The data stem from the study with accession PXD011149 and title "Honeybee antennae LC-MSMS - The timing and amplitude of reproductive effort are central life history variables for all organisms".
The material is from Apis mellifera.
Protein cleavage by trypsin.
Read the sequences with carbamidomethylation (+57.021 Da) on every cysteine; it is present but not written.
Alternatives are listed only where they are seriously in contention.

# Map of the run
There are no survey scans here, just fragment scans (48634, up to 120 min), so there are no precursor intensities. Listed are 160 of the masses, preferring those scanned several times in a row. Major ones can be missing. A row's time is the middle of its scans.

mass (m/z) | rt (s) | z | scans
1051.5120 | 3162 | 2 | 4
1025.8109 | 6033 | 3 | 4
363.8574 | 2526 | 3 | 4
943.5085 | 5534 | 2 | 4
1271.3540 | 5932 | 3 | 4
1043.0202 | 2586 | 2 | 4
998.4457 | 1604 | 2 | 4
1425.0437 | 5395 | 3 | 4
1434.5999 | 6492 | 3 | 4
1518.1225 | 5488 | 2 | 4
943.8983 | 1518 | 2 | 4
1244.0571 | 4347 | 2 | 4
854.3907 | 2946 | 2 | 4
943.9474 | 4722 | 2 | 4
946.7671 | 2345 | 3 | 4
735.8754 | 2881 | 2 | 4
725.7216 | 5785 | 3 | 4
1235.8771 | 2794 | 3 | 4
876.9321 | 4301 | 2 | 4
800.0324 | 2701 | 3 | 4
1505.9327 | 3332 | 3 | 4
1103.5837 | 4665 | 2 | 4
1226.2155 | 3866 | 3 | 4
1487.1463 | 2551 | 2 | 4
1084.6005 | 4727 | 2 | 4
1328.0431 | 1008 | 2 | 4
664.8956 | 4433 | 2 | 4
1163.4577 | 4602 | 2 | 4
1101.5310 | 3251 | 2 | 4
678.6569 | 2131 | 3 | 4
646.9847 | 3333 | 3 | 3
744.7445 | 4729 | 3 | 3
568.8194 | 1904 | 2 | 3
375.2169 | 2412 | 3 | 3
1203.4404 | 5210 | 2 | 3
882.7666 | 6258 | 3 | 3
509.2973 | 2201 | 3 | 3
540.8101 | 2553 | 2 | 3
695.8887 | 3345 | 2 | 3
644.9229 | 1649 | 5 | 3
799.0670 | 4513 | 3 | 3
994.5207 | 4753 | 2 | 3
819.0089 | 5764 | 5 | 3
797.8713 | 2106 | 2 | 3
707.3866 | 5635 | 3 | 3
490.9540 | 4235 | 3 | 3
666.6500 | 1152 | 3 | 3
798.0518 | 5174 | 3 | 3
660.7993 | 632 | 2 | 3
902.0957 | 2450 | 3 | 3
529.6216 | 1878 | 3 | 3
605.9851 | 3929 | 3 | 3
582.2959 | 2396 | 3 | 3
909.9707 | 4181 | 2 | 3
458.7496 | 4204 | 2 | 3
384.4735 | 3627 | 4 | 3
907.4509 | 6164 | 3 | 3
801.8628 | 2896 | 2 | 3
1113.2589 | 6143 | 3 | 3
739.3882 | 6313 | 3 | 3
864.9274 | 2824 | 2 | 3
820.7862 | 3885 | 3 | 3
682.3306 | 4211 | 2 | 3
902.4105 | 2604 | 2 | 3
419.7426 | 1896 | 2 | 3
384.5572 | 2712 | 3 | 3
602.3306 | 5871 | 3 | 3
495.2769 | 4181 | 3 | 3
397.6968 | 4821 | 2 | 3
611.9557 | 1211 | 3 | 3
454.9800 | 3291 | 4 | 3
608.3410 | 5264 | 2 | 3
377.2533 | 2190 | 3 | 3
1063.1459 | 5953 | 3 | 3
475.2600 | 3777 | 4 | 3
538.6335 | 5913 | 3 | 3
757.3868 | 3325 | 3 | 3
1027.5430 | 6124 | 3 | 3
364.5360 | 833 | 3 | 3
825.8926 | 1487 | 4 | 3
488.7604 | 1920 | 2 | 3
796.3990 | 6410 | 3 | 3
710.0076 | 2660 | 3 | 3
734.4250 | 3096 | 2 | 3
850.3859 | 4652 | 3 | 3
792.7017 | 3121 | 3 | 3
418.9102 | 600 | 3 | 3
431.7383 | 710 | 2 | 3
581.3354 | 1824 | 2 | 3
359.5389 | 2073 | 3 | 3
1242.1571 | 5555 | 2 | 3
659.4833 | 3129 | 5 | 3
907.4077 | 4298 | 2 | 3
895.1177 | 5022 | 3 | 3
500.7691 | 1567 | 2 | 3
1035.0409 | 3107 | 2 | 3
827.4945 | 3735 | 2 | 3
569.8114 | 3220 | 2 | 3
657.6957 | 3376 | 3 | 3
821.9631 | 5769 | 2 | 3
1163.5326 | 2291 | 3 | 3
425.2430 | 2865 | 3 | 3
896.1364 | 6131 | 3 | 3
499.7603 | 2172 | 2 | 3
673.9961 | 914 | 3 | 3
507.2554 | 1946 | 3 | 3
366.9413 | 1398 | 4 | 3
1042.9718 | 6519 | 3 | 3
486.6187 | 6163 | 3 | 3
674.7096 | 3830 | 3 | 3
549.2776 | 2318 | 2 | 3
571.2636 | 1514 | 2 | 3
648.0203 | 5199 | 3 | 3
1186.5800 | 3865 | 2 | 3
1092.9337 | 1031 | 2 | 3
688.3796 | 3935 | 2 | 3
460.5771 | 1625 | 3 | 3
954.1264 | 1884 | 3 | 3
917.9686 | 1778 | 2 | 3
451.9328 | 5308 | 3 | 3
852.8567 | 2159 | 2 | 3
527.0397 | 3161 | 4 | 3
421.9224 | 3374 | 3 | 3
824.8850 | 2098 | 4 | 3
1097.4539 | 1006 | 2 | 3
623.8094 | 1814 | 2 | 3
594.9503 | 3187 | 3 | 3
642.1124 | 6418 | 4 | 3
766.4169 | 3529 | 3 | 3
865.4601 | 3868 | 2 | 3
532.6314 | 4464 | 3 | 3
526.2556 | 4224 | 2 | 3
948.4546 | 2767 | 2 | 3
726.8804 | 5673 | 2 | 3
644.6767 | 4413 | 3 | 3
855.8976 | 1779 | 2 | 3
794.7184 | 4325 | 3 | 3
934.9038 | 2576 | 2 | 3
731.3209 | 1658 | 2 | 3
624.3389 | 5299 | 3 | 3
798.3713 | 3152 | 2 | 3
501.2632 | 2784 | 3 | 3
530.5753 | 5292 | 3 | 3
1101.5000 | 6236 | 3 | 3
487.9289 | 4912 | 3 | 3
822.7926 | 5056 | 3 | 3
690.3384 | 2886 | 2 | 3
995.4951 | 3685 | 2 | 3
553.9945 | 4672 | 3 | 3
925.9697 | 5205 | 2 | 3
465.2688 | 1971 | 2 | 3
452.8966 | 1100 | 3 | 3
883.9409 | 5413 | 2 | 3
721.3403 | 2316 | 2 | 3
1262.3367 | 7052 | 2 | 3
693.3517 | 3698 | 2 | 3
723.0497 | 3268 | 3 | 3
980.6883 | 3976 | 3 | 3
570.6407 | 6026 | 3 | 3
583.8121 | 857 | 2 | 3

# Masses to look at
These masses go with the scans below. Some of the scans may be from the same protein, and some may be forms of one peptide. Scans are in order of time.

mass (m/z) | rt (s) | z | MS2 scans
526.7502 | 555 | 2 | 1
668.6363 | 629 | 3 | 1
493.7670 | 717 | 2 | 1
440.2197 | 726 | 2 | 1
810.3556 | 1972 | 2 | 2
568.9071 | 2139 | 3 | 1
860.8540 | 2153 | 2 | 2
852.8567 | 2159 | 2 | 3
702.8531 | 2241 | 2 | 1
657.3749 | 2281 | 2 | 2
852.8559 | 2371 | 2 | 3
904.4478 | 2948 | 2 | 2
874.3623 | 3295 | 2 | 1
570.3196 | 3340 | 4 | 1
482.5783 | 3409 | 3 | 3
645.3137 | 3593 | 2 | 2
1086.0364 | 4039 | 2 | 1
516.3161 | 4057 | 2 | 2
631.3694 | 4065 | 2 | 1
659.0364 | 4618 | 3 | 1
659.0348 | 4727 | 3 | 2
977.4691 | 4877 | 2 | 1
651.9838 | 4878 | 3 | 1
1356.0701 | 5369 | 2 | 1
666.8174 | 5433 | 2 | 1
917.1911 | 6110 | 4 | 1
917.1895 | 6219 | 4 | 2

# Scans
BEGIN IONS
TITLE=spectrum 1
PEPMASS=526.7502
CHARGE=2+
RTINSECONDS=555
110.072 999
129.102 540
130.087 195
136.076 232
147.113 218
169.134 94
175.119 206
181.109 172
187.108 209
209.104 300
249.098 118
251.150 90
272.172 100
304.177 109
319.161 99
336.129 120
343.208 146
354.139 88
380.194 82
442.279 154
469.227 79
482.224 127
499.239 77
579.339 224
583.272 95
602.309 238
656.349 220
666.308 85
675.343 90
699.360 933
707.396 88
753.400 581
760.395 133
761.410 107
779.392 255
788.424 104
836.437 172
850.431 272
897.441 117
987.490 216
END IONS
Fragment ions: 147.11 (y1), 319.16 (y3), 482.22 (y4), 583.27 (y5), 209.10 (b2), 469.23 (b4), 129.10 (y1-H2O), 130.09 (y1-NH3), 666.31 (y6-CH4SO), 779.39 (y7-CH4SO), 850.43 (y8-CH4SO), 304.18 (b3-H2O), 181.11 (a2), 110.07 (imm(H)), 136.08 (imm(Y))
Leading candidate: HALM[+15.9949]TYGDK selected as M+1
Assignment confidence: very strong
From: Myosin regulatory light chain 2 (LOC409881, A0A7M7GSU9)

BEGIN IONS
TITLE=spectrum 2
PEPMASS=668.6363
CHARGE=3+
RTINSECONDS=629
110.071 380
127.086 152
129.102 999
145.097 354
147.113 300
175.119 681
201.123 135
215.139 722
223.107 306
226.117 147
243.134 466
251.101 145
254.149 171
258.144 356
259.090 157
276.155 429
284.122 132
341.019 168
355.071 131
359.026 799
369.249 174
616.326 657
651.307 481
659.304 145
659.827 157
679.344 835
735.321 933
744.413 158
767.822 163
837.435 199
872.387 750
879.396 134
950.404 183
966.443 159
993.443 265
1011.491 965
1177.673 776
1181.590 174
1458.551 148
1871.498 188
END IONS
Fragment ions: no ion series assigned
Leading candidate: unassigned

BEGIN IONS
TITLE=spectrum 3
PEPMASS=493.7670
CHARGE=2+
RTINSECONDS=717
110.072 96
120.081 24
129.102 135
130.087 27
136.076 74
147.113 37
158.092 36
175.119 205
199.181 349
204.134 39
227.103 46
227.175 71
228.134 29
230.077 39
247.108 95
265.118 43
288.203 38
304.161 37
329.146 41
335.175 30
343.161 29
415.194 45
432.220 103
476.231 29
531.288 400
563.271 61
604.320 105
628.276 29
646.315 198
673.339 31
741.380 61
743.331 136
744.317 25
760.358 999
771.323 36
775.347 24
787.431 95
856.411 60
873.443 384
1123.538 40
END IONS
Fragment ions: 175.12 (y1), 304.16 (y2), 432.22 (y3), 531.29 (y4), 646.32 (y5), 760.36 (y6), 873.44 (y7), 227.18 (b2), 158.09 (y1-NH3), 415.19 (y3-NH3), 743.33 (y6-NH3), 856.41 (y7-NH3), 199.18 (a2), 228.13 (int(LN)), 230.08 (int(ND)), 329.15 (int(NDV)), 343.16 (int(LND))
Leading candidate: ILNDVQER
Assignment confidence: very strong
From: RNA helicase (LOC552515, A0A7M7RBS2)

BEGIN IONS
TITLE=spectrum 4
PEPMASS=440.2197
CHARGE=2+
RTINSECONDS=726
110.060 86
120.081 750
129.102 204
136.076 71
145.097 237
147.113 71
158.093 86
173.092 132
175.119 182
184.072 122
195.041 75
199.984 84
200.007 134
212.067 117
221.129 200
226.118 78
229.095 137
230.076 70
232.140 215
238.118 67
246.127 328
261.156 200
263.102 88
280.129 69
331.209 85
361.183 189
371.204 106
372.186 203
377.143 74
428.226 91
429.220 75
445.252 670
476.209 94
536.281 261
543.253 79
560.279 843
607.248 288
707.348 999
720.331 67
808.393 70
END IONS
Fragment ions: 175.12 (y1), 232.14 (y2), 331.21 (y3), 445.25 (y4), 560.28 (y5), 707.35 (y6), 808.39 (y7), 173.09 (b2), 158.09 (y1-NH3), 428.23 (y4-NH3), 543.25 (y5-NH3), 145.10 (a2), 230.08 (int(DN)), 263.10 (int(FD)), 377.14 (int(FDN)), 120.08 (imm(F))
Leading candidate: ATFDNVGR
Assignment confidence: very strong
From: Myosin regulatory light chain 2 (LOC409881, A0A7M7GSU9)
Probable second peptide in the scan: CLMDEGR (2+, m/z 440.69): 361.18 (y3), 476.21 (y4), 607.25 (y5), 720.33 (y6)

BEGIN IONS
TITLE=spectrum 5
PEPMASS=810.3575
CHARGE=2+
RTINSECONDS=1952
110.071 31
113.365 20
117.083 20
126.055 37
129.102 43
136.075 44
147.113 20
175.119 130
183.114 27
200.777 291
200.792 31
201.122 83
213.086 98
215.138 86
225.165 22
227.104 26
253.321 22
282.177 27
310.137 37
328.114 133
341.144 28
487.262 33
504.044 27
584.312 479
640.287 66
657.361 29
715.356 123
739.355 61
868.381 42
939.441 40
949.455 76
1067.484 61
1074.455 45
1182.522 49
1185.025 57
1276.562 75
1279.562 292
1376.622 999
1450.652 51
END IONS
Fragment ions: 175.12 (y1), 487.26 (y4), 584.31 (y5), 715.36 (y6), 949.46 (y8), 1276.56 (y11), 201.12 (a2), 328.11 (int(DPD))
Leading candidate: EVDPDDSFMPPSQR
Assignment confidence: strong
From: Tropomodulin isoform X1 (409024, A0A7M7GN82)

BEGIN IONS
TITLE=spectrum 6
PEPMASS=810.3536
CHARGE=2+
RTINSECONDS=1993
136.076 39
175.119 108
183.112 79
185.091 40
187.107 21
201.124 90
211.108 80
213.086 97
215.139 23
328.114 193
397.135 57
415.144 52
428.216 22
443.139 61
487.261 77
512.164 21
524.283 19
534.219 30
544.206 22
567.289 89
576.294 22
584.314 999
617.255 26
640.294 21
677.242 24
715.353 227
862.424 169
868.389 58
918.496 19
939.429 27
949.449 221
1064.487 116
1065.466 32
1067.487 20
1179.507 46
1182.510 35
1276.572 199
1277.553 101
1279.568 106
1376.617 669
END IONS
Same precursor as scan 5. The peaks in common include that scan's y1, y4, y5, y6, y8 and y11.
Fragment ions: 175.12 (y1), 487.26 (y4), 584.31 (y5), 715.35 (y6), 862.42 (y7), 949.45 (y8), 1064.49 (y9), 1179.51 (y10), 1276.57 (y11), 567.29 (y5-NH3), 211.11 (b2-H2O), 201.12 (a2), 185.09 (int(PS)), 213.09 (int(DP)), 328.11 (int(DPD)), 415.14 (int(PDDS)), 443.14 (int(DPDD))
Leading candidate: EVDPDDSFMPPSQR
Assignment confidence: very strong
From: Tropomodulin isoform X1 (409024, A0A7M7GN82)

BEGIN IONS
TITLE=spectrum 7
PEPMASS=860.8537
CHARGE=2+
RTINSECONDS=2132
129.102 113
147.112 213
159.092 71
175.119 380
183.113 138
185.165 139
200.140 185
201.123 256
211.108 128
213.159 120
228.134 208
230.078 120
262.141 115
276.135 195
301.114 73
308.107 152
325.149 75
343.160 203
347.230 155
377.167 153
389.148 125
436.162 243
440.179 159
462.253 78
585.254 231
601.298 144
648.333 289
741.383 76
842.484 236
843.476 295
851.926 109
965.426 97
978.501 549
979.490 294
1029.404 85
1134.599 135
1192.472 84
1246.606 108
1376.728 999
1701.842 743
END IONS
Fragment ions: 147.11 (y1), 262.14 (y2), 377.17 (y3), 1029.40 (y8), 1192.47 (y9), 343.16 (b3), 129.10 (y1-H2O), 211.11 (b2-H2O), 325.15 (b3-H2O), 440.18 (b4-H2O), 201.12 (a2)
Leading candidate: EVNDAYDNM[+15.9949]YIDDK
Assignment confidence: strong
From: Myosin regulatory light chain 2 (LOC409881, A0A7M7GSU9)
Probable second peptide in the scan: NLDIERPTYTNLNR (2+, m/z 859.94): 175.12 (y1), 228.13 (b2), 741.38 (b6), 978.50 (y8), 1134.60 (y9), 1376.73 (y11)

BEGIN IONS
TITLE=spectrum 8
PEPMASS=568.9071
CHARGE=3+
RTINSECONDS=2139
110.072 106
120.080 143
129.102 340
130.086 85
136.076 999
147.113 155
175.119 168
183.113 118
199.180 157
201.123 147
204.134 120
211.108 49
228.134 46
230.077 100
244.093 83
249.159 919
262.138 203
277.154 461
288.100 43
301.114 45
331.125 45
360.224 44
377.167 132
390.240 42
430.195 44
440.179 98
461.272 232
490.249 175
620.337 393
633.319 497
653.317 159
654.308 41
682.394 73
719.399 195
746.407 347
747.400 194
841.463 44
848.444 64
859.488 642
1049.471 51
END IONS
Against scan 7, the neutral mass is about 15.99 Da lighter. Recurring here: that scan's y1, y2 and y3.
Fragment ions: 147.11 (y1), 262.14 (y2), 377.17 (y3), 490.25 (y4), 653.32 (y5), 129.10 (y1-H2O), 130.09 (y1-NH3), 211.11 (b2-H2O), 440.18 (b4-H2O), 201.12 (a2), 301.11 (int(NDA)), 136.08 (imm(Y))
Leading candidate: EVNDAYDNMYIDDK
Assignment confidence: strong
From: Myosin regulatory light chain 2 (LOC409881, A0A7M7GSU9)

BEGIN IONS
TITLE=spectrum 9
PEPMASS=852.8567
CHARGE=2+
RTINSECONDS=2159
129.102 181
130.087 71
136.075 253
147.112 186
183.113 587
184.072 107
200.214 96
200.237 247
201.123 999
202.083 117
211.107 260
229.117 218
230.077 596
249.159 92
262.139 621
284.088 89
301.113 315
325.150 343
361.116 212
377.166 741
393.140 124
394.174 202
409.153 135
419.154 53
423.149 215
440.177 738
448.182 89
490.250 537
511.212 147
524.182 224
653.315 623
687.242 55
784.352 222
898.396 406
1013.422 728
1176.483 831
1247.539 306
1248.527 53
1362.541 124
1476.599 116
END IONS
Same neutral mass as scan 8, in a different charge state and at about the same time. The peaks in common include scan 8's y1, y2, y3, y4 and y5.
Fragment ions: 147.11 (y1), 262.14 (y2), 377.17 (y3), 490.25 (y4), 653.32 (y5), 784.35 (y6), 898.40 (y7), 1013.42 (y8), 1176.48 (y9), 1362.54 (y11), 1476.60 (y12), 229.12 (b2), 129.10 (y1-H2O), 130.09 (y1-NH3), 211.11 (b2-H2O), 325.15 (b3-H2O), 440.18 (b4-H2O), 511.21 (b5-H2O), 201.12 (a2), 202.08 (int(ND-CO)), 230.08 (int(ND)), 301.11 (int(NDA)), 361.12 (int(DNM)), 393.14 (int(YDN)), 409.15 (int(NMY)), 524.18 (int(YDNM)), 136.08 (imm(Y))
Leading candidate: EVNDAYDNMYIDDK
Assignment confidence: very strong
From: Myosin regulatory light chain 2 (LOC409881, A0A7M7GSU9)

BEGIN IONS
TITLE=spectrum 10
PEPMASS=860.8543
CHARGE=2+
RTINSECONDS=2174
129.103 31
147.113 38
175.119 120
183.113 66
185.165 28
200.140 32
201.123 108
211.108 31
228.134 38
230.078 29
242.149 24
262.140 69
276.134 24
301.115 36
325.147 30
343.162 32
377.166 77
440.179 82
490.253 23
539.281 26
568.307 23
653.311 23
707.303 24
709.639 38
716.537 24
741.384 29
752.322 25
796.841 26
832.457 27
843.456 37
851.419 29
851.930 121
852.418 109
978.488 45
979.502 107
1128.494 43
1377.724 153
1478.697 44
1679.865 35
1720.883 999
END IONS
The same precursor as scan 7. The peaks in common include that scan's b3, y1, y2 and y3.
Fragment ions: 147.11 (y1), 262.14 (y2), 377.17 (y3), 490.25 (y4), 653.31 (y5), 343.16 (b3), 129.10 (y1-H2O), 1128.49 (y9-CH4SO), 211.11 (b2-H2O), 325.15 (b3-H2O), 440.18 (b4-H2O), 201.12 (a2)
Leading candidate: EVNDAYDNM[+15.9949]YIDDK
Assignment confidence: strong
From: Myosin regulatory light chain 2 (LOC409881, A0A7M7GSU9)

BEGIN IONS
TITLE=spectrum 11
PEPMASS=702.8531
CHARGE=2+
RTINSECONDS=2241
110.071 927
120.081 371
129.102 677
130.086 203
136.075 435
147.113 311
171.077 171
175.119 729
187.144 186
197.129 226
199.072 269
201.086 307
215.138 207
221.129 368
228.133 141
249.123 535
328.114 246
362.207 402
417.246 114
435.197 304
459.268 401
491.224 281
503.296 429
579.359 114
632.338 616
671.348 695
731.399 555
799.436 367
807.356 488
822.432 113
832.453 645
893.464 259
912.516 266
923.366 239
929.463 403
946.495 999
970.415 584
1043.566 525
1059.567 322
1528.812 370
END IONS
Fragment ions: 175.12 (y1), 503.30 (y4), 632.34 (y5), 731.40 (y6), 832.45 (y7), 946.50 (y8), 1059.57 (y9), 929.46 (y8-NH3), 199.07 (b2-H2O), 328.11 (b3-H2O)
Leading candidate: ESELNTVESQIR
Assignment confidence: very strong
From: Structural maintenance of chromosomes protein (LOC411589, A0A7M7M0J9)

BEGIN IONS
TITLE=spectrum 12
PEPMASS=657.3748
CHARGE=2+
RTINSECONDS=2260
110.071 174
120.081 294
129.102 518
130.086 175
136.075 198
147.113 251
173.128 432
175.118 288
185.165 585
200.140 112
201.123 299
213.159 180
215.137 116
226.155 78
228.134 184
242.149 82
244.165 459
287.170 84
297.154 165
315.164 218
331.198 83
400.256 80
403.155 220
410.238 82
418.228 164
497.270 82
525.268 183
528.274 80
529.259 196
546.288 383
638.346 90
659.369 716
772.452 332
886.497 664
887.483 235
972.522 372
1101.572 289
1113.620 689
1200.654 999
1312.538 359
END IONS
Fragment ions: 147.11 (y1), 244.17 (y2), 331.20 (y3), 418.23 (y4), 546.29 (y5), 659.37 (y6), 772.45 (y7), 886.50 (y8), 1113.62 (y11), 1200.65 (y12), 201.12 (b2), 315.16 (b4), 129.10 (y1-H2O), 130.09 (y1-NH3), 226.16 (y2-H2O), 528.27 (y5-H2O), 529.26 (y5-NH3), 297.15 (b4-H2O), 410.24 (b5-H2O), 525.27 (b6-NH3), 638.35 (b7-NH3), 173.13 (a2), 287.17 (a4), 200.14 (int(LN-CO)), 228.13 (int(LN)), 242.15 (int(LQ))
Leading candidate: ISGGLNLLQSSPK
Assignment confidence: very strong
From: Acidic leucine-rich nuclear phosphoprotein 32 family member A isoform X1 (413280, A0A7M7IGS2)

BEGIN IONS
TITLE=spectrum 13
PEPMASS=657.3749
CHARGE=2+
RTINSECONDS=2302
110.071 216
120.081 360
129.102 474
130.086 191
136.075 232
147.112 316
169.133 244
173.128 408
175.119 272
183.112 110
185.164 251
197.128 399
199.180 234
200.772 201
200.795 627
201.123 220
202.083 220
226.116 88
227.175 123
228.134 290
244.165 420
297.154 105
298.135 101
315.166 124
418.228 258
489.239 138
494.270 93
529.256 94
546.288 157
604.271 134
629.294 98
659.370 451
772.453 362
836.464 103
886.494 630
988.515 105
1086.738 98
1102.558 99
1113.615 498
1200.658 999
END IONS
The same precursor as scan 12. Recurring here: scan 12's y2, y4, y5, y6, y7, y8, y11 and y12.
Fragment ions: 147.11 (y1), 244.17 (y2), 418.23 (y4), 546.29 (y5), 659.37 (y6), 772.45 (y7), 886.49 (y8), 1113.62 (y11), 1200.66 (y12), 201.12 (b2), 315.17 (b4), 129.10 (y1-H2O), 130.09 (y1-NH3), 529.26 (y5-NH3), 183.11 (b2-H2O), 297.15 (b4-H2O), 173.13 (a2), 199.18 (int(LL-CO)), 202.08 (int(SGG)), 227.18 (int(LL)), 228.13 (int(LN))
Leading candidate: ISGGLNLLQSSPK
Assignment confidence: very strong
From: Acidic leucine-rich nuclear phosphoprotein 32 family member A isoform X1 (413280, A0A7M7IGS2)

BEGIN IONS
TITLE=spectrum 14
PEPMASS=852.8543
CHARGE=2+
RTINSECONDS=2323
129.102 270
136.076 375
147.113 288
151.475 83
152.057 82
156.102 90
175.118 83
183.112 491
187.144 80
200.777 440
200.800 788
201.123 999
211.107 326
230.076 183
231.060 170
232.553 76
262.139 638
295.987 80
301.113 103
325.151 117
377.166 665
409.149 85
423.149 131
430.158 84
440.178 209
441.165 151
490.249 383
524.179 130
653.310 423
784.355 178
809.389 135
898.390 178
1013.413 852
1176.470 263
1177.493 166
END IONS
The same precursor as scan 9, but 3 min later. Recurring here: scan 9's y2, y3, y4, y5, y6, y7, y8 and y9.
Fragment ions: 147.11 (y1), 262.14 (y2), 377.17 (y3), 490.25 (y4), 653.31 (y5), 784.36 (y6), 898.39 (y7), 1013.41 (y8), 1176.47 (y9), 129.10 (y1-H2O), 211.11 (b2-H2O), 325.15 (b3-H2O), 440.18 (b4-H2O), 441.17 (b4-NH3), 201.12 (a2), 230.08 (int(ND)), 231.06 (int(DD)), 301.11 (int(NDA)), 524.18 (int(YDNM)), 136.08 (imm(Y))
Leading candidate: EVNDAYDNMYIDDK
Assignment confidence: very strong
From: Myosin regulatory light chain 2 (LOC409881, A0A7M7GSU9)

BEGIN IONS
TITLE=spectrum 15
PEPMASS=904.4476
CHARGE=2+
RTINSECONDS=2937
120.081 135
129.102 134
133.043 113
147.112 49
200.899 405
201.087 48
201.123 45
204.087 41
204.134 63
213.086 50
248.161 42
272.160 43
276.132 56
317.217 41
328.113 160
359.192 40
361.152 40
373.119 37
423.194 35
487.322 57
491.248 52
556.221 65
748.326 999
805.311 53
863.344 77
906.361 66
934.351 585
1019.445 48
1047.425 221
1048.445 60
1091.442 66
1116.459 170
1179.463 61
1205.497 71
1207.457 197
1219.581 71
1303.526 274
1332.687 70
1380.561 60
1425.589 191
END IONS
Fragment ions: 147.11 (y1), 204.13 (y2), 317.22 (y3), 487.32 (y5), 1219.58 (y11), 1332.69 (y12), 201.09 (b2), 129.10 (y1-H2O), 120.08 (imm(F))
Leading candidate: EAFQLMDQDKDGIIGK
Assignment confidence: strong
From: Myosin regulatory light chain 2 (LOC409881, A0A7M7GSU9)
Probable second peptide in the scan: TREECEELCVTPDDLDPCDQTK (3+, m/z 904.05): 248.16 (y2), 491.25 (y4), 748.33 (y6), 805.31 (b6), 934.35 (b7)

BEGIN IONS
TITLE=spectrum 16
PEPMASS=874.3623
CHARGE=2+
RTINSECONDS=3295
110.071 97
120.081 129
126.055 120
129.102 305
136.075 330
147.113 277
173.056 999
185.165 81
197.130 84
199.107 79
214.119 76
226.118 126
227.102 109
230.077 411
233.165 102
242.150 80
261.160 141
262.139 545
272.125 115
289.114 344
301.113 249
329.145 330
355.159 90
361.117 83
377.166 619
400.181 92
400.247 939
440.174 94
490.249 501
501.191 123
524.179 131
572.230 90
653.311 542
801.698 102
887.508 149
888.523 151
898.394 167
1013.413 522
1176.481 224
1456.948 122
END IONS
Compared with scan 8, the neutral mass is about 43.01 Da heavier. The peaks in common include that scan's y1, y2, y3, y4 and y5.
Fragment ions: 147.11 (y1), 262.14 (y2), 377.17 (y3), 490.25 (y4), 653.31 (y5), 898.39 (y7), 1013.41 (y8), 1176.48 (y9), 173.06 (b1), 272.13 (b2), 501.19 (b4), 572.23 (b5), 129.10 (y1-H2O), 214.12 (int(VN)), 230.08 (int(ND)), 301.11 (int(NDA)), 329.15 (int(VND)), 361.12 (int(DNM)), 400.18 (int(VNDA)), 524.18 (int(YDNM)), 136.08 (imm(Y))
Leading candidate: [+43.0058]-EVNDAYDNMYIDDK
Assignment confidence: strong
From: Myosin regulatory light chain 2 (LOC409881, A0A7M7GSU9)

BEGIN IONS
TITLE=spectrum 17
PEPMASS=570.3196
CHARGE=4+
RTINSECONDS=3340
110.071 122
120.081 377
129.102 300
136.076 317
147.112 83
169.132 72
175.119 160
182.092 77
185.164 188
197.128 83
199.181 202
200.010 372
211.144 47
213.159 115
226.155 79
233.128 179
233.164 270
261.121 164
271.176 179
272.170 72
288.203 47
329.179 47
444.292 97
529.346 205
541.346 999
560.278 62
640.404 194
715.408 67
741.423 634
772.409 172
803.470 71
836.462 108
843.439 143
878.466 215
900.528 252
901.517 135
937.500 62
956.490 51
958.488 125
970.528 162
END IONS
Fragment ions: 175.12 (y1), 288.20 (y2), 444.29 (y4), 541.35 (y5), 271.18 (y5^2), 803.47 (y7), 900.53 (y8), 182.09 (b2-H2O), 560.28 (b10-H2O^2), 937.50 (b17-H2O^2), 136.08 (imm(Y))
Leading candidate: QALETPDRPELKPYVPGVIR
Assignment confidence: strong
From: Tropomodulin isoform X1 (409024, A0A7M7GN82)

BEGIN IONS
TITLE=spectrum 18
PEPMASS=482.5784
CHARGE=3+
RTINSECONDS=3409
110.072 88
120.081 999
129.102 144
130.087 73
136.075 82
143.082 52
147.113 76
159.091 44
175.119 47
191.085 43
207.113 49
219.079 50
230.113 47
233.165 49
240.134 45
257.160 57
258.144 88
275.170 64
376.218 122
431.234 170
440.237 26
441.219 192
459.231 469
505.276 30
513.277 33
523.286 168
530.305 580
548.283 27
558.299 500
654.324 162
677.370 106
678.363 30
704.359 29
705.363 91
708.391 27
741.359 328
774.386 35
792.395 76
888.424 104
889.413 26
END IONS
Fragment ions: 147.11 (y1), 275.17 (y2), 376.22 (y3), 523.29 (y4), 654.32 (y5), 741.36 (y6), 888.42 (y7), 459.23 (b5), 558.30 (b6), 705.36 (b7), 792.40 (b8), 129.10 (y1-H2O), 130.09 (y1-NH3), 257.16 (y2-H2O), 258.14 (y2-NH3), 505.28 (y4-H2O), 441.22 (b5-H2O), 774.39 (b8-H2O), 431.23 (a5), 530.31 (a6), 677.37 (a7), 191.09 (int(SM-CO)), 219.08 (int(SM)), 230.11 (int(TQ)), 120.08 (imm(F))
Leading candidate: RAGSSVFSMFTQK
Assignment confidence: very strong
From: Myosin regulatory light chain 2 (LOC409881, A0A7M7GSU9)

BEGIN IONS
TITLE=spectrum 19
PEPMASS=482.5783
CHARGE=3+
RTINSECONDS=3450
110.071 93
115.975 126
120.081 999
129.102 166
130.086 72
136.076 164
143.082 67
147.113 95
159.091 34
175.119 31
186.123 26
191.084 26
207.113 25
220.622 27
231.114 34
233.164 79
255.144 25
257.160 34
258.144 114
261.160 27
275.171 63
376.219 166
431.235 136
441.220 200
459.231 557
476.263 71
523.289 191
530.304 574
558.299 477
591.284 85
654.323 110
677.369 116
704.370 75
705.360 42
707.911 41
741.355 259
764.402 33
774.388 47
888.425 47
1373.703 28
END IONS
Same precursor as scan 18. Recurring here: scan 18's b7, y1, y2, y3, y4, y5, y6 and y7.
Fragment ions: 147.11 (y1), 275.17 (y2), 376.22 (y3), 523.29 (y4), 654.32 (y5), 741.36 (y6), 888.43 (y7), 459.23 (b5), 558.30 (b6), 705.36 (b7), 129.10 (y1-H2O), 130.09 (y1-NH3), 257.16 (y2-H2O), 258.14 (y2-NH3), 441.22 (b5-H2O), 774.39 (b8-H2O), 431.24 (a5), 530.30 (a6), 677.37 (a7), 120.08 (imm(F))
Leading candidate: RAGSSVFSMFTQK
Assignment confidence: very strong
From: Myosin regulatory light chain 2 (LOC409881, A0A7M7GSU9)

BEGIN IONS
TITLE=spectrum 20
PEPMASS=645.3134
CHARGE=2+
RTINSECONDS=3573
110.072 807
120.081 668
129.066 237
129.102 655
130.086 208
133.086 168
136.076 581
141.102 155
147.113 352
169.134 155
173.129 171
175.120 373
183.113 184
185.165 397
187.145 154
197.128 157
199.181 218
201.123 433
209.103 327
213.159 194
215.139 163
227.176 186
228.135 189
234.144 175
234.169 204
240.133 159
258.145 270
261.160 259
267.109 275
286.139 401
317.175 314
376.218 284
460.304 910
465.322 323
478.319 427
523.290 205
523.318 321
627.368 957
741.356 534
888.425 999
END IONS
Against scan 19, the neutral mass is about 156.10 Da lighter. Shared peaks include that scan's y1, y3, y4, y6 and y7.
Fragment ions: 147.11 (y1), 376.22 (y3), 523.29 (y4), 741.36 (y6), 888.43 (y7), 129.07 (b2), 129.10 (y1-H2O), 130.09 (y1-NH3), 258.15 (y2-NH3), 120.08 (imm(F))
Leading candidate: AGSSVFSMFTQK
Assignment confidence: very strong
From: Myosin regulatory light chain 2 (LOC409881, A0A7M7GSU9)

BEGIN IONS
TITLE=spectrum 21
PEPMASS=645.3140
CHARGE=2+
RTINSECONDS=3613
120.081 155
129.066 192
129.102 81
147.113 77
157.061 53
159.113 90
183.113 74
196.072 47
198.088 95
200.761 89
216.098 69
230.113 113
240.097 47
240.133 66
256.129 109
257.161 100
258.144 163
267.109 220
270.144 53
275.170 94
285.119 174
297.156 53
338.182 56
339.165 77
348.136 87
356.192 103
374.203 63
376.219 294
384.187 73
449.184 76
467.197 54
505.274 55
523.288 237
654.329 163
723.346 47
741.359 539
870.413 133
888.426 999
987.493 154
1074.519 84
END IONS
Same precursor as scan 20. Recurring here: scan 20's b2, y1, y3, y4, y6 and y7.
Fragment ions: 147.11 (y1), 275.17 (y2), 376.22 (y3), 523.29 (y4), 654.33 (y5), 741.36 (y6), 888.43 (y7), 987.49 (y8), 1074.52 (y9), 129.07 (b2), 216.10 (b3), 129.10 (y1-H2O), 257.16 (y2-H2O), 258.14 (y2-NH3), 505.27 (y4-H2O), 723.35 (y6-H2O), 870.41 (y7-H2O), 198.09 (b3-H2O), 285.12 (b4-H2O), 384.19 (b5-H2O), 230.11 (int(TQ)), 467.20 (int(SMFT)), 120.08 (imm(F))
Leading candidate: AGSSVFSMFTQK
Assignment confidence: very strong
From: Myosin regulatory light chain 2 (LOC409881, A0A7M7GSU9)

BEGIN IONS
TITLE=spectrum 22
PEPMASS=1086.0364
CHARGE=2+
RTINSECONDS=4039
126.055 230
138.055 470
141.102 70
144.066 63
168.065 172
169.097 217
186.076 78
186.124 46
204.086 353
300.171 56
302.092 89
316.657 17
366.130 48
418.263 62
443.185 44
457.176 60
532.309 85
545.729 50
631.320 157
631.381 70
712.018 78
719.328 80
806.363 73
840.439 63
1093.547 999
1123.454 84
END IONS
Fragment ions: 418.26 (y4), 532.31 (y5), 631.38 (y6), 1093.55 (y10), 366.13 (int(YSD))
Leading candidate: LMPAFSTSSGVPYSDVNLGTK
Assignment confidence: weak
From: alpha-1,2-Mannosidase (LOC413579, A0A7M7MTG9), if the peptide is right

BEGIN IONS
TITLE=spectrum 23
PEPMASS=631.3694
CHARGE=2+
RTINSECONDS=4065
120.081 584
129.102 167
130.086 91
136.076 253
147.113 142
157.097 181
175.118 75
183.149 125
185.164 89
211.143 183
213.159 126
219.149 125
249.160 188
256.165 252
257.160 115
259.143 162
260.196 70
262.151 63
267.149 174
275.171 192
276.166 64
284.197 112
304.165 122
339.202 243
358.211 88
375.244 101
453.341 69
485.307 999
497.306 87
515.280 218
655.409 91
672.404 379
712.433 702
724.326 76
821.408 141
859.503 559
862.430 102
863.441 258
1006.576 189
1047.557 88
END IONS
Fragment ions: 147.11 (y1), 275.17 (y2), 485.31 (y4), 655.41 (y6), 712.43 (y7), 859.50 (y8), 1006.58 (y9), 157.10 (b2), 256.17 (b3), 130.09 (y1-NH3), 257.16 (y2-H2O), 129.10 (a2), 183.15 (int(LP-CO)), 211.14 (int(LP)), 304.17 (int(GVF)), 339.20 (int(PIQ)), 120.08 (imm(F))
Leading candidate: VGVFFGGLPIQK
Assignment confidence: very strong
From: RNA helicase (LOC552515, A0A7M7RBS2)

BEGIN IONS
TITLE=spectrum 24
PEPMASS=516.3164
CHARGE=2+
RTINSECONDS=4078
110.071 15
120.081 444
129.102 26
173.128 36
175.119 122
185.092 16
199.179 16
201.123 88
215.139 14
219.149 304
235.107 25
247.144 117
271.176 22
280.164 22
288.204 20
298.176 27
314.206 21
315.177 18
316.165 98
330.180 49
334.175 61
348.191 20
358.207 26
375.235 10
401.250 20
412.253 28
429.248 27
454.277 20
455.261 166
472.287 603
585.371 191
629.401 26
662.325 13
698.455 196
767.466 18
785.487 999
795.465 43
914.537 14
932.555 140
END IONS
Fragment ions: 175.12 (y1), 288.20 (y2), 375.24 (y3), 472.29 (y4), 585.37 (y5), 698.46 (y6), 785.49 (y7), 932.56 (y8), 247.14 (b2), 334.18 (b3), 271.18 (y2-NH3), 358.21 (y3-NH3), 454.28 (y4-H2O), 455.26 (y4-NH3), 914.54 (y8-H2O), 316.17 (b3-H2O), 429.25 (b4-H2O), 219.15 (a2), 173.13 (int(SL-CO)), 185.09 (int(PS)), 201.12 (int(SL)), 235.11 (int(FS)), 280.16 (int(IPS-H2O)), 298.18 (int(IPS)), 314.21 (int(SLI)), 330.18 (int(FSL-H2O)), 348.19 (int(FSL)), 120.08 (imm(F))
Leading candidate: VFSLIPSLR
Assignment confidence: very strong
From: Acidic leucine-rich nuclear phosphoprotein 32 family member A isoform X1 (413280, A0A7M7IGS2)

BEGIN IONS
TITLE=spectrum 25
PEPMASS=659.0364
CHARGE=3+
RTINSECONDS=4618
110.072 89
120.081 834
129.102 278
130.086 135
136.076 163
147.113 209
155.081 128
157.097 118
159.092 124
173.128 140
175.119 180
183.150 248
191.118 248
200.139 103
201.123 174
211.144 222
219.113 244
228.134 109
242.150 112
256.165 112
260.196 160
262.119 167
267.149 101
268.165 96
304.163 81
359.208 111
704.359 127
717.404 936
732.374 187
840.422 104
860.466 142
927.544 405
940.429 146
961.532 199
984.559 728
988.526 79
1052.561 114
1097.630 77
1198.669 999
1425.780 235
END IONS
Relative to scan 23, this peptide measures about 713.36 Da heavier. The peaks in common include scan 23's b2, b3 and y1. Shifted by that mass: that scan's y2 to 988.53 (y8 here), y4 to 1198.67 (y10 here), y7 to 1425.78 (y13 here).
Fragment ions: 147.11 (y1), 260.20 (y2), 732.37 (y6), 860.47 (y7), 988.53 (y8), 1198.67 (y10), 1425.78 (y13), 157.10 (b2), 256.17 (b3), 130.09 (y1-NH3), 1097.63 (b11-H2O), 129.10 (a2), 228.13 (int(GGL)), 262.12 (int(FGG)), 268.17 (int(GLP)), 304.16 (int(GVF)), 120.08 (imm(F))
Leading candidate: VGVFFGGLPIQKDEEVLK
Assignment confidence: very strong
From: RNA helicase (LOC552515, A0A7M7RBS2)

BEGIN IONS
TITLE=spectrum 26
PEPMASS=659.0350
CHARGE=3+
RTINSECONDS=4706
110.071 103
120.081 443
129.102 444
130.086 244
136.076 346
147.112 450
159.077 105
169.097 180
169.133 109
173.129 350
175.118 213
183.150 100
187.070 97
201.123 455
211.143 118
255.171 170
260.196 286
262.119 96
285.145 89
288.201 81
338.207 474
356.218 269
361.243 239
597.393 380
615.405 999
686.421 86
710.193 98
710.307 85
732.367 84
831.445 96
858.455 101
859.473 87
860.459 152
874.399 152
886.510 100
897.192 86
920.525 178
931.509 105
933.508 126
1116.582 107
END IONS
The same precursor as scan 25. The peaks in common include scan 25's y1, y2, y6 and y7.
Fragment ions: 147.11 (y1), 260.20 (y2), 732.37 (y6), 860.46 (y7), 858.46 (b16^2), 130.09 (y1-NH3), 129.10 (a2), 262.12 (int(FGG)), 120.08 (imm(F))
Leading candidate: VGVFFGGLPIQKDEEVLK
Assignment confidence: weak
From: RNA helicase (LOC552515, A0A7M7RBS2), if the peptide is right

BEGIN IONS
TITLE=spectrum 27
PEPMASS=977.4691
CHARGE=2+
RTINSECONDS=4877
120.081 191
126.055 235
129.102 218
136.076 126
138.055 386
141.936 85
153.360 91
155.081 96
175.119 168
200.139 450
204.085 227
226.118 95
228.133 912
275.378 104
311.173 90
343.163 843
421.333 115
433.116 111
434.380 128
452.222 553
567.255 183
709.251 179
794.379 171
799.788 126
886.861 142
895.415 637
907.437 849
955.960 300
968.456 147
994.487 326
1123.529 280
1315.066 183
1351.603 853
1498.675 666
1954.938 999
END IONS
Fragment ions: 175.12 (y1), 452.22 (y3), 567.26 (y4), 794.38 (y6), 895.42 (y7), 994.49 (y8), 1123.53 (y9), 1351.60 (y11), 1498.68 (y12), 228.13 (b2), 343.16 (b3), 200.14 (a2), 968.46 (p-H2O^2), 120.08 (imm(F)), 136.08 (imm(Y))
Leading candidate: NLDLFNNEVTNLDNYR
Assignment confidence: very strong
From: Acidic leucine-rich nuclear phosphoprotein 32 family member A isoform X1 (413280, A0A7M7IGS2)

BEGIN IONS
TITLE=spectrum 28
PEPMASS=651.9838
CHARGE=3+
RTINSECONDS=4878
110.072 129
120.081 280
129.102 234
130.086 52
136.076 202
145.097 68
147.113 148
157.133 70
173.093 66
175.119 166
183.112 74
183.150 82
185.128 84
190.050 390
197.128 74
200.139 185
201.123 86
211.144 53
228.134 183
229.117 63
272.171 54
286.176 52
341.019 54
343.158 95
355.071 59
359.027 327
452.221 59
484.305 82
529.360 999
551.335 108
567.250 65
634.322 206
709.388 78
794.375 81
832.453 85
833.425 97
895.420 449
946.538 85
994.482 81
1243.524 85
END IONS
Same neutral mass as scan 27, in a different charge state and at about the same time. Recurring here: scan 27's b2, b3, y1, y3, y4, y6, y7 and y8.
Fragment ions: 175.12 (y1), 452.22 (y3), 567.25 (y4), 794.38 (y6), 895.42 (y7), 994.48 (y8), 228.13 (b2), 343.16 (b3), 200.14 (a2), 120.08 (imm(F)), 136.08 (imm(Y))
Leading candidate: NLDLFNNEVTNLDNYR
Assignment confidence: very strong
From: Acidic leucine-rich nuclear phosphoprotein 32 family member A isoform X1 (413280, A0A7M7IGS2)

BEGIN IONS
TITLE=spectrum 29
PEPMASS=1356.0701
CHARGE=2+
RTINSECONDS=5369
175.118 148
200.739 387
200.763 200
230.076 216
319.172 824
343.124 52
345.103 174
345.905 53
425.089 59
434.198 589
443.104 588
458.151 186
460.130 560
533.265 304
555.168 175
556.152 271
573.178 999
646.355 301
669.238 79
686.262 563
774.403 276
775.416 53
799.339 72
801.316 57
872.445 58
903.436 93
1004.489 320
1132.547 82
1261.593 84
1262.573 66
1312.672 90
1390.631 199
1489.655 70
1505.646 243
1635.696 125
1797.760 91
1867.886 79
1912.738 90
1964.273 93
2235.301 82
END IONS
Fragment ions: 175.12 (y1), 319.17 (y3), 434.20 (y4), 533.27 (y5), 646.36 (y6), 774.40 (y7), 903.44 (y8), 1004.49 (y9), 1132.55 (y10), 1261.59 (y11), 1390.63 (y12), 1505.65 (y13), 1797.76 (y15), 343.12 (b3), 458.15 (b4), 573.18 (b5), 686.26 (b6), 799.34 (b7), 555.17 (b5-H2O), 556.15 (b5-NH3), 669.24 (b6-NH3), 230.08 (int(DN)), 345.10 (int(DND)), 460.13 (int(DNDD))
Leading candidate: [+42.0106]-ADNDDLLDYEDEEQTEQLVDGSR
Assignment confidence: very strong
From: RNA helicase (LOC552515, A0A7M7RBS2)

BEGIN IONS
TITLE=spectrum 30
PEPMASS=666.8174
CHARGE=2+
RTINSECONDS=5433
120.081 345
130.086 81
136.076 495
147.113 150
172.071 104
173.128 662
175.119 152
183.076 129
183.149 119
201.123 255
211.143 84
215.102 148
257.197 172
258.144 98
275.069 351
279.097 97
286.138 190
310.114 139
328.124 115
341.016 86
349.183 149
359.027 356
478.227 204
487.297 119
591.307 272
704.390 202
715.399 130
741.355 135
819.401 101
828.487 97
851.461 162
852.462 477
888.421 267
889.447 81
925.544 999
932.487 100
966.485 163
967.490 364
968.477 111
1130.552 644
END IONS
Fragment ions: 147.11 (y1), 741.36 (y6), 888.42 (y7), 172.07 (b2), 130.09 (y1-NH3), 258.14 (y2-NH3), 328.12 (b4-H2O), 120.08 (imm(F))
Leading candidate: [+43.0058]-AGSSVFSMFTQK
Assignment confidence: very weak
From: Myosin regulatory light chain 2 (LOC409881, A0A7M7GSU9), if the peptide is right

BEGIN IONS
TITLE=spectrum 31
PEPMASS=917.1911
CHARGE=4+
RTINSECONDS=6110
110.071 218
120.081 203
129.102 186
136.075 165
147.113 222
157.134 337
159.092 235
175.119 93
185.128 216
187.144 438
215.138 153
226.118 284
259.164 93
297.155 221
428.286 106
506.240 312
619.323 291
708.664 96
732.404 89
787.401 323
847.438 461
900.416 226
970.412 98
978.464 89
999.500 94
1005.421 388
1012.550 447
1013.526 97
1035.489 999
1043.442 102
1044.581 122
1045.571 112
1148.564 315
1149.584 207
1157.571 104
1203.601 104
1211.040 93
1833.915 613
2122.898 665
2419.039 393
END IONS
Fragment ions: 147.11 (y1), 506.24 (y4), 619.32 (y5), 732.40 (y6), 847.44 (y7), 978.46 (y8), 1035.49 (y9), 1148.56 (y10), 185.13 (b2), 1043.44 (b9), 1005.42 (b17^2), 2122.90 (b18), 2419.04 (b21), 129.10 (y1-H2O), 157.13 (a2), 226.12 (int(PQ)), 297.16 (int(PQA)), 110.07 (imm(H)), 120.08 (imm(F))
Leading candidate: AIIDCGFEHPSEVQHECIPQAVLGMDILCQAK
Assignment confidence: strong
From: RNA helicase (LOC552515, A0A7M7RBS2)

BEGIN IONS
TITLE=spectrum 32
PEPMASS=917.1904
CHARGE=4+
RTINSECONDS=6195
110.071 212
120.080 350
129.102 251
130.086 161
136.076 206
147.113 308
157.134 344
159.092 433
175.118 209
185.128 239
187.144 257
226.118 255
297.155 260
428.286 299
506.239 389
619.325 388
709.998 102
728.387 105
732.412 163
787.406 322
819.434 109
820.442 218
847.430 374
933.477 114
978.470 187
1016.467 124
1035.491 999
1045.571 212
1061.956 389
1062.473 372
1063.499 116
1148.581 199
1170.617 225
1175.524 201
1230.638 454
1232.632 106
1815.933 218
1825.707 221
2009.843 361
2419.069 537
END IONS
The same precursor as scan 31. Shared peaks include scan 31's y1, y4, y5, y6, y7, y8, y9 and y10.
Fragment ions: 147.11 (y1), 506.24 (y4), 619.33 (y5), 732.41 (y6), 847.43 (y7), 978.47 (y8), 1035.49 (y9), 1148.58 (y10), 185.13 (b2), 2009.84 (b17), 1061.96 (b18^2), 2419.07 (b21), 1016.47 (b27^3), 129.10 (y1-H2O), 130.09 (y1-NH3), 1230.64 (y11-NH3), 820.44 (y15-NH3^2), 157.13 (a2), 226.12 (int(PQ)), 297.16 (int(PQA)), 110.07 (imm(H)), 120.08 (imm(F))
Leading candidate: AIIDCGFEHPSEVQHECIPQAVLGMDILCQAK
Assignment confidence: strong
From: RNA helicase (LOC552515, A0A7M7RBS2)

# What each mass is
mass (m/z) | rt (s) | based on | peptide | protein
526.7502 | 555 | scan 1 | HALM[+15.9949]TYGDK selected as M+1 | Myosin regulatory light chain 2 (A0A7M7GSU9)
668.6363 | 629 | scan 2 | unknown | -
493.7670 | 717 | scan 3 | ILNDVQER | RNA helicase (A0A7M7RBS2)
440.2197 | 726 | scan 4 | ATFDNVGR | Myosin regulatory light chain 2 (A0A7M7GSU9)
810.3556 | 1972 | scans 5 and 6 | EVDPDDSFMPPSQR | Tropomodulin isoform X1 (A0A7M7GN82)
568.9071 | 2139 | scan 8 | EVNDAYDNMYIDDK | Myosin regulatory light chain 2 (A0A7M7GSU9)
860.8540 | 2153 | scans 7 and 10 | EVNDAYDNM[+15.9949]YIDDK | Myosin regulatory light chain 2 (A0A7M7GSU9)
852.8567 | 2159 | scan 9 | EVNDAYDNMYIDDK | Myosin regulatory light chain 2 (A0A7M7GSU9)
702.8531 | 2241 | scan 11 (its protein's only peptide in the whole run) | ESELNTVESQIR | Structural maintenance of chromosomes protein (A0A7M7M0J9) (rests on one peptide)
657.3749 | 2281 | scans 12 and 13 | ISGGLNLLQSSPK | Acidic leucine-rich nuclear phosphoprotein 32 family member A isoform X1 (A0A7M7IGS2)
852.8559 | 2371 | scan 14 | EVNDAYDNMYIDDK | Myosin regulatory light chain 2 (A0A7M7GSU9)
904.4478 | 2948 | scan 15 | EAFQLMDQDKDGIIGK | Myosin regulatory light chain 2 (A0A7M7GSU9)
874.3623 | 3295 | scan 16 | [+43.0058]-EVNDAYDNMYIDDK | Myosin regulatory light chain 2 (A0A7M7GSU9)
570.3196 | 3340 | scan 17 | QALETPDRPELKPYVPGVIR | Tropomodulin isoform X1 (A0A7M7GN82)
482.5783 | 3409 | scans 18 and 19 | RAGSSVFSMFTQK | Myosin regulatory light chain 2 (A0A7M7GSU9)
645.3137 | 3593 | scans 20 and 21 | AGSSVFSMFTQK | Myosin regulatory light chain 2 (A0A7M7GSU9)
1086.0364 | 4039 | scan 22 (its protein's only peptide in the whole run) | LMPAFSTSSGVPYSDVNLGTK (uncertain) | alpha-1,2-Mannosidase (A0A7M7MTG9), if the peptide is right (rests on one peptide)
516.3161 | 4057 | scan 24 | VFSLIPSLR | Acidic leucine-rich nuclear phosphoprotein 32 family member A isoform X1 (A0A7M7IGS2)
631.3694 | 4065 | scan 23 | VGVFFGGLPIQK | RNA helicase (A0A7M7RBS2)
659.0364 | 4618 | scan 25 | VGVFFGGLPIQKDEEVLK | RNA helicase (A0A7M7RBS2)
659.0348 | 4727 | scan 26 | VGVFFGGLPIQKDEEVLK (uncertain) | RNA helicase (A0A7M7RBS2), if the peptide is right
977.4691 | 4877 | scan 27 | NLDLFNNEVTNLDNYR | Acidic leucine-rich nuclear phosphoprotein 32 family member A isoform X1 (A0A7M7IGS2)
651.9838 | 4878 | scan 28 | NLDLFNNEVTNLDNYR | Acidic leucine-rich nuclear phosphoprotein 32 family member A isoform X1 (A0A7M7IGS2)
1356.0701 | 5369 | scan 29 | [+42.0106]-ADNDDLLDYEDEEQTEQLVDGSR | RNA helicase (A0A7M7RBS2)
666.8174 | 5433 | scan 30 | [+43.0058]-AGSSVFSMFTQK (only a guess) | Myosin regulatory light chain 2 (A0A7M7GSU9), if the peptide is right
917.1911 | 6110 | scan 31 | AIIDCGFEHPSEVQHECIPQAVLGMDILCQAK | RNA helicase (A0A7M7RBS2)
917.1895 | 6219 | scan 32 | AIIDCGFEHPSEVQHECIPQAVLGMDILCQAK | RNA helicase (A0A7M7RBS2)

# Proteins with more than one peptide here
- Scans 1, 4, 7, 8, 9, 10, 14, 15, 16, 18, 19, 20 and 21: 6 peptides of Myosin regulatory light chain 2 (LOC409881, A0A7M7GSU9). These scans cover residues 58-70, 77-92, 97-104, 166-174 and 179-192 of its 213 residues. Scan 30 may belong here too.
- Scans 3, 23, 25, 29, 31 and 32: 5 peptides of RNA helicase (LOC552515, A0A7M7RBS2). These scans cover residues 2-24, 56-87, 142-159 and 396-403 of its 424 residues. Scan 26 may belong here too.
- Scans 5, 6 and 17: 2 peptides of Tropomodulin isoform X1 (409024, A0A7M7GN82). These scans cover residues 106-119 and 144-163 of its 448 residues.
- Scans 12, 13, 24, 27 and 28: 3 peptides of Acidic leucine-rich nuclear phosphoprotein 32 family member A isoform X1 (413280, A0A7M7IGS2). These scans cover residues 82-94, 122-137 and 140-148 of its 263 residues.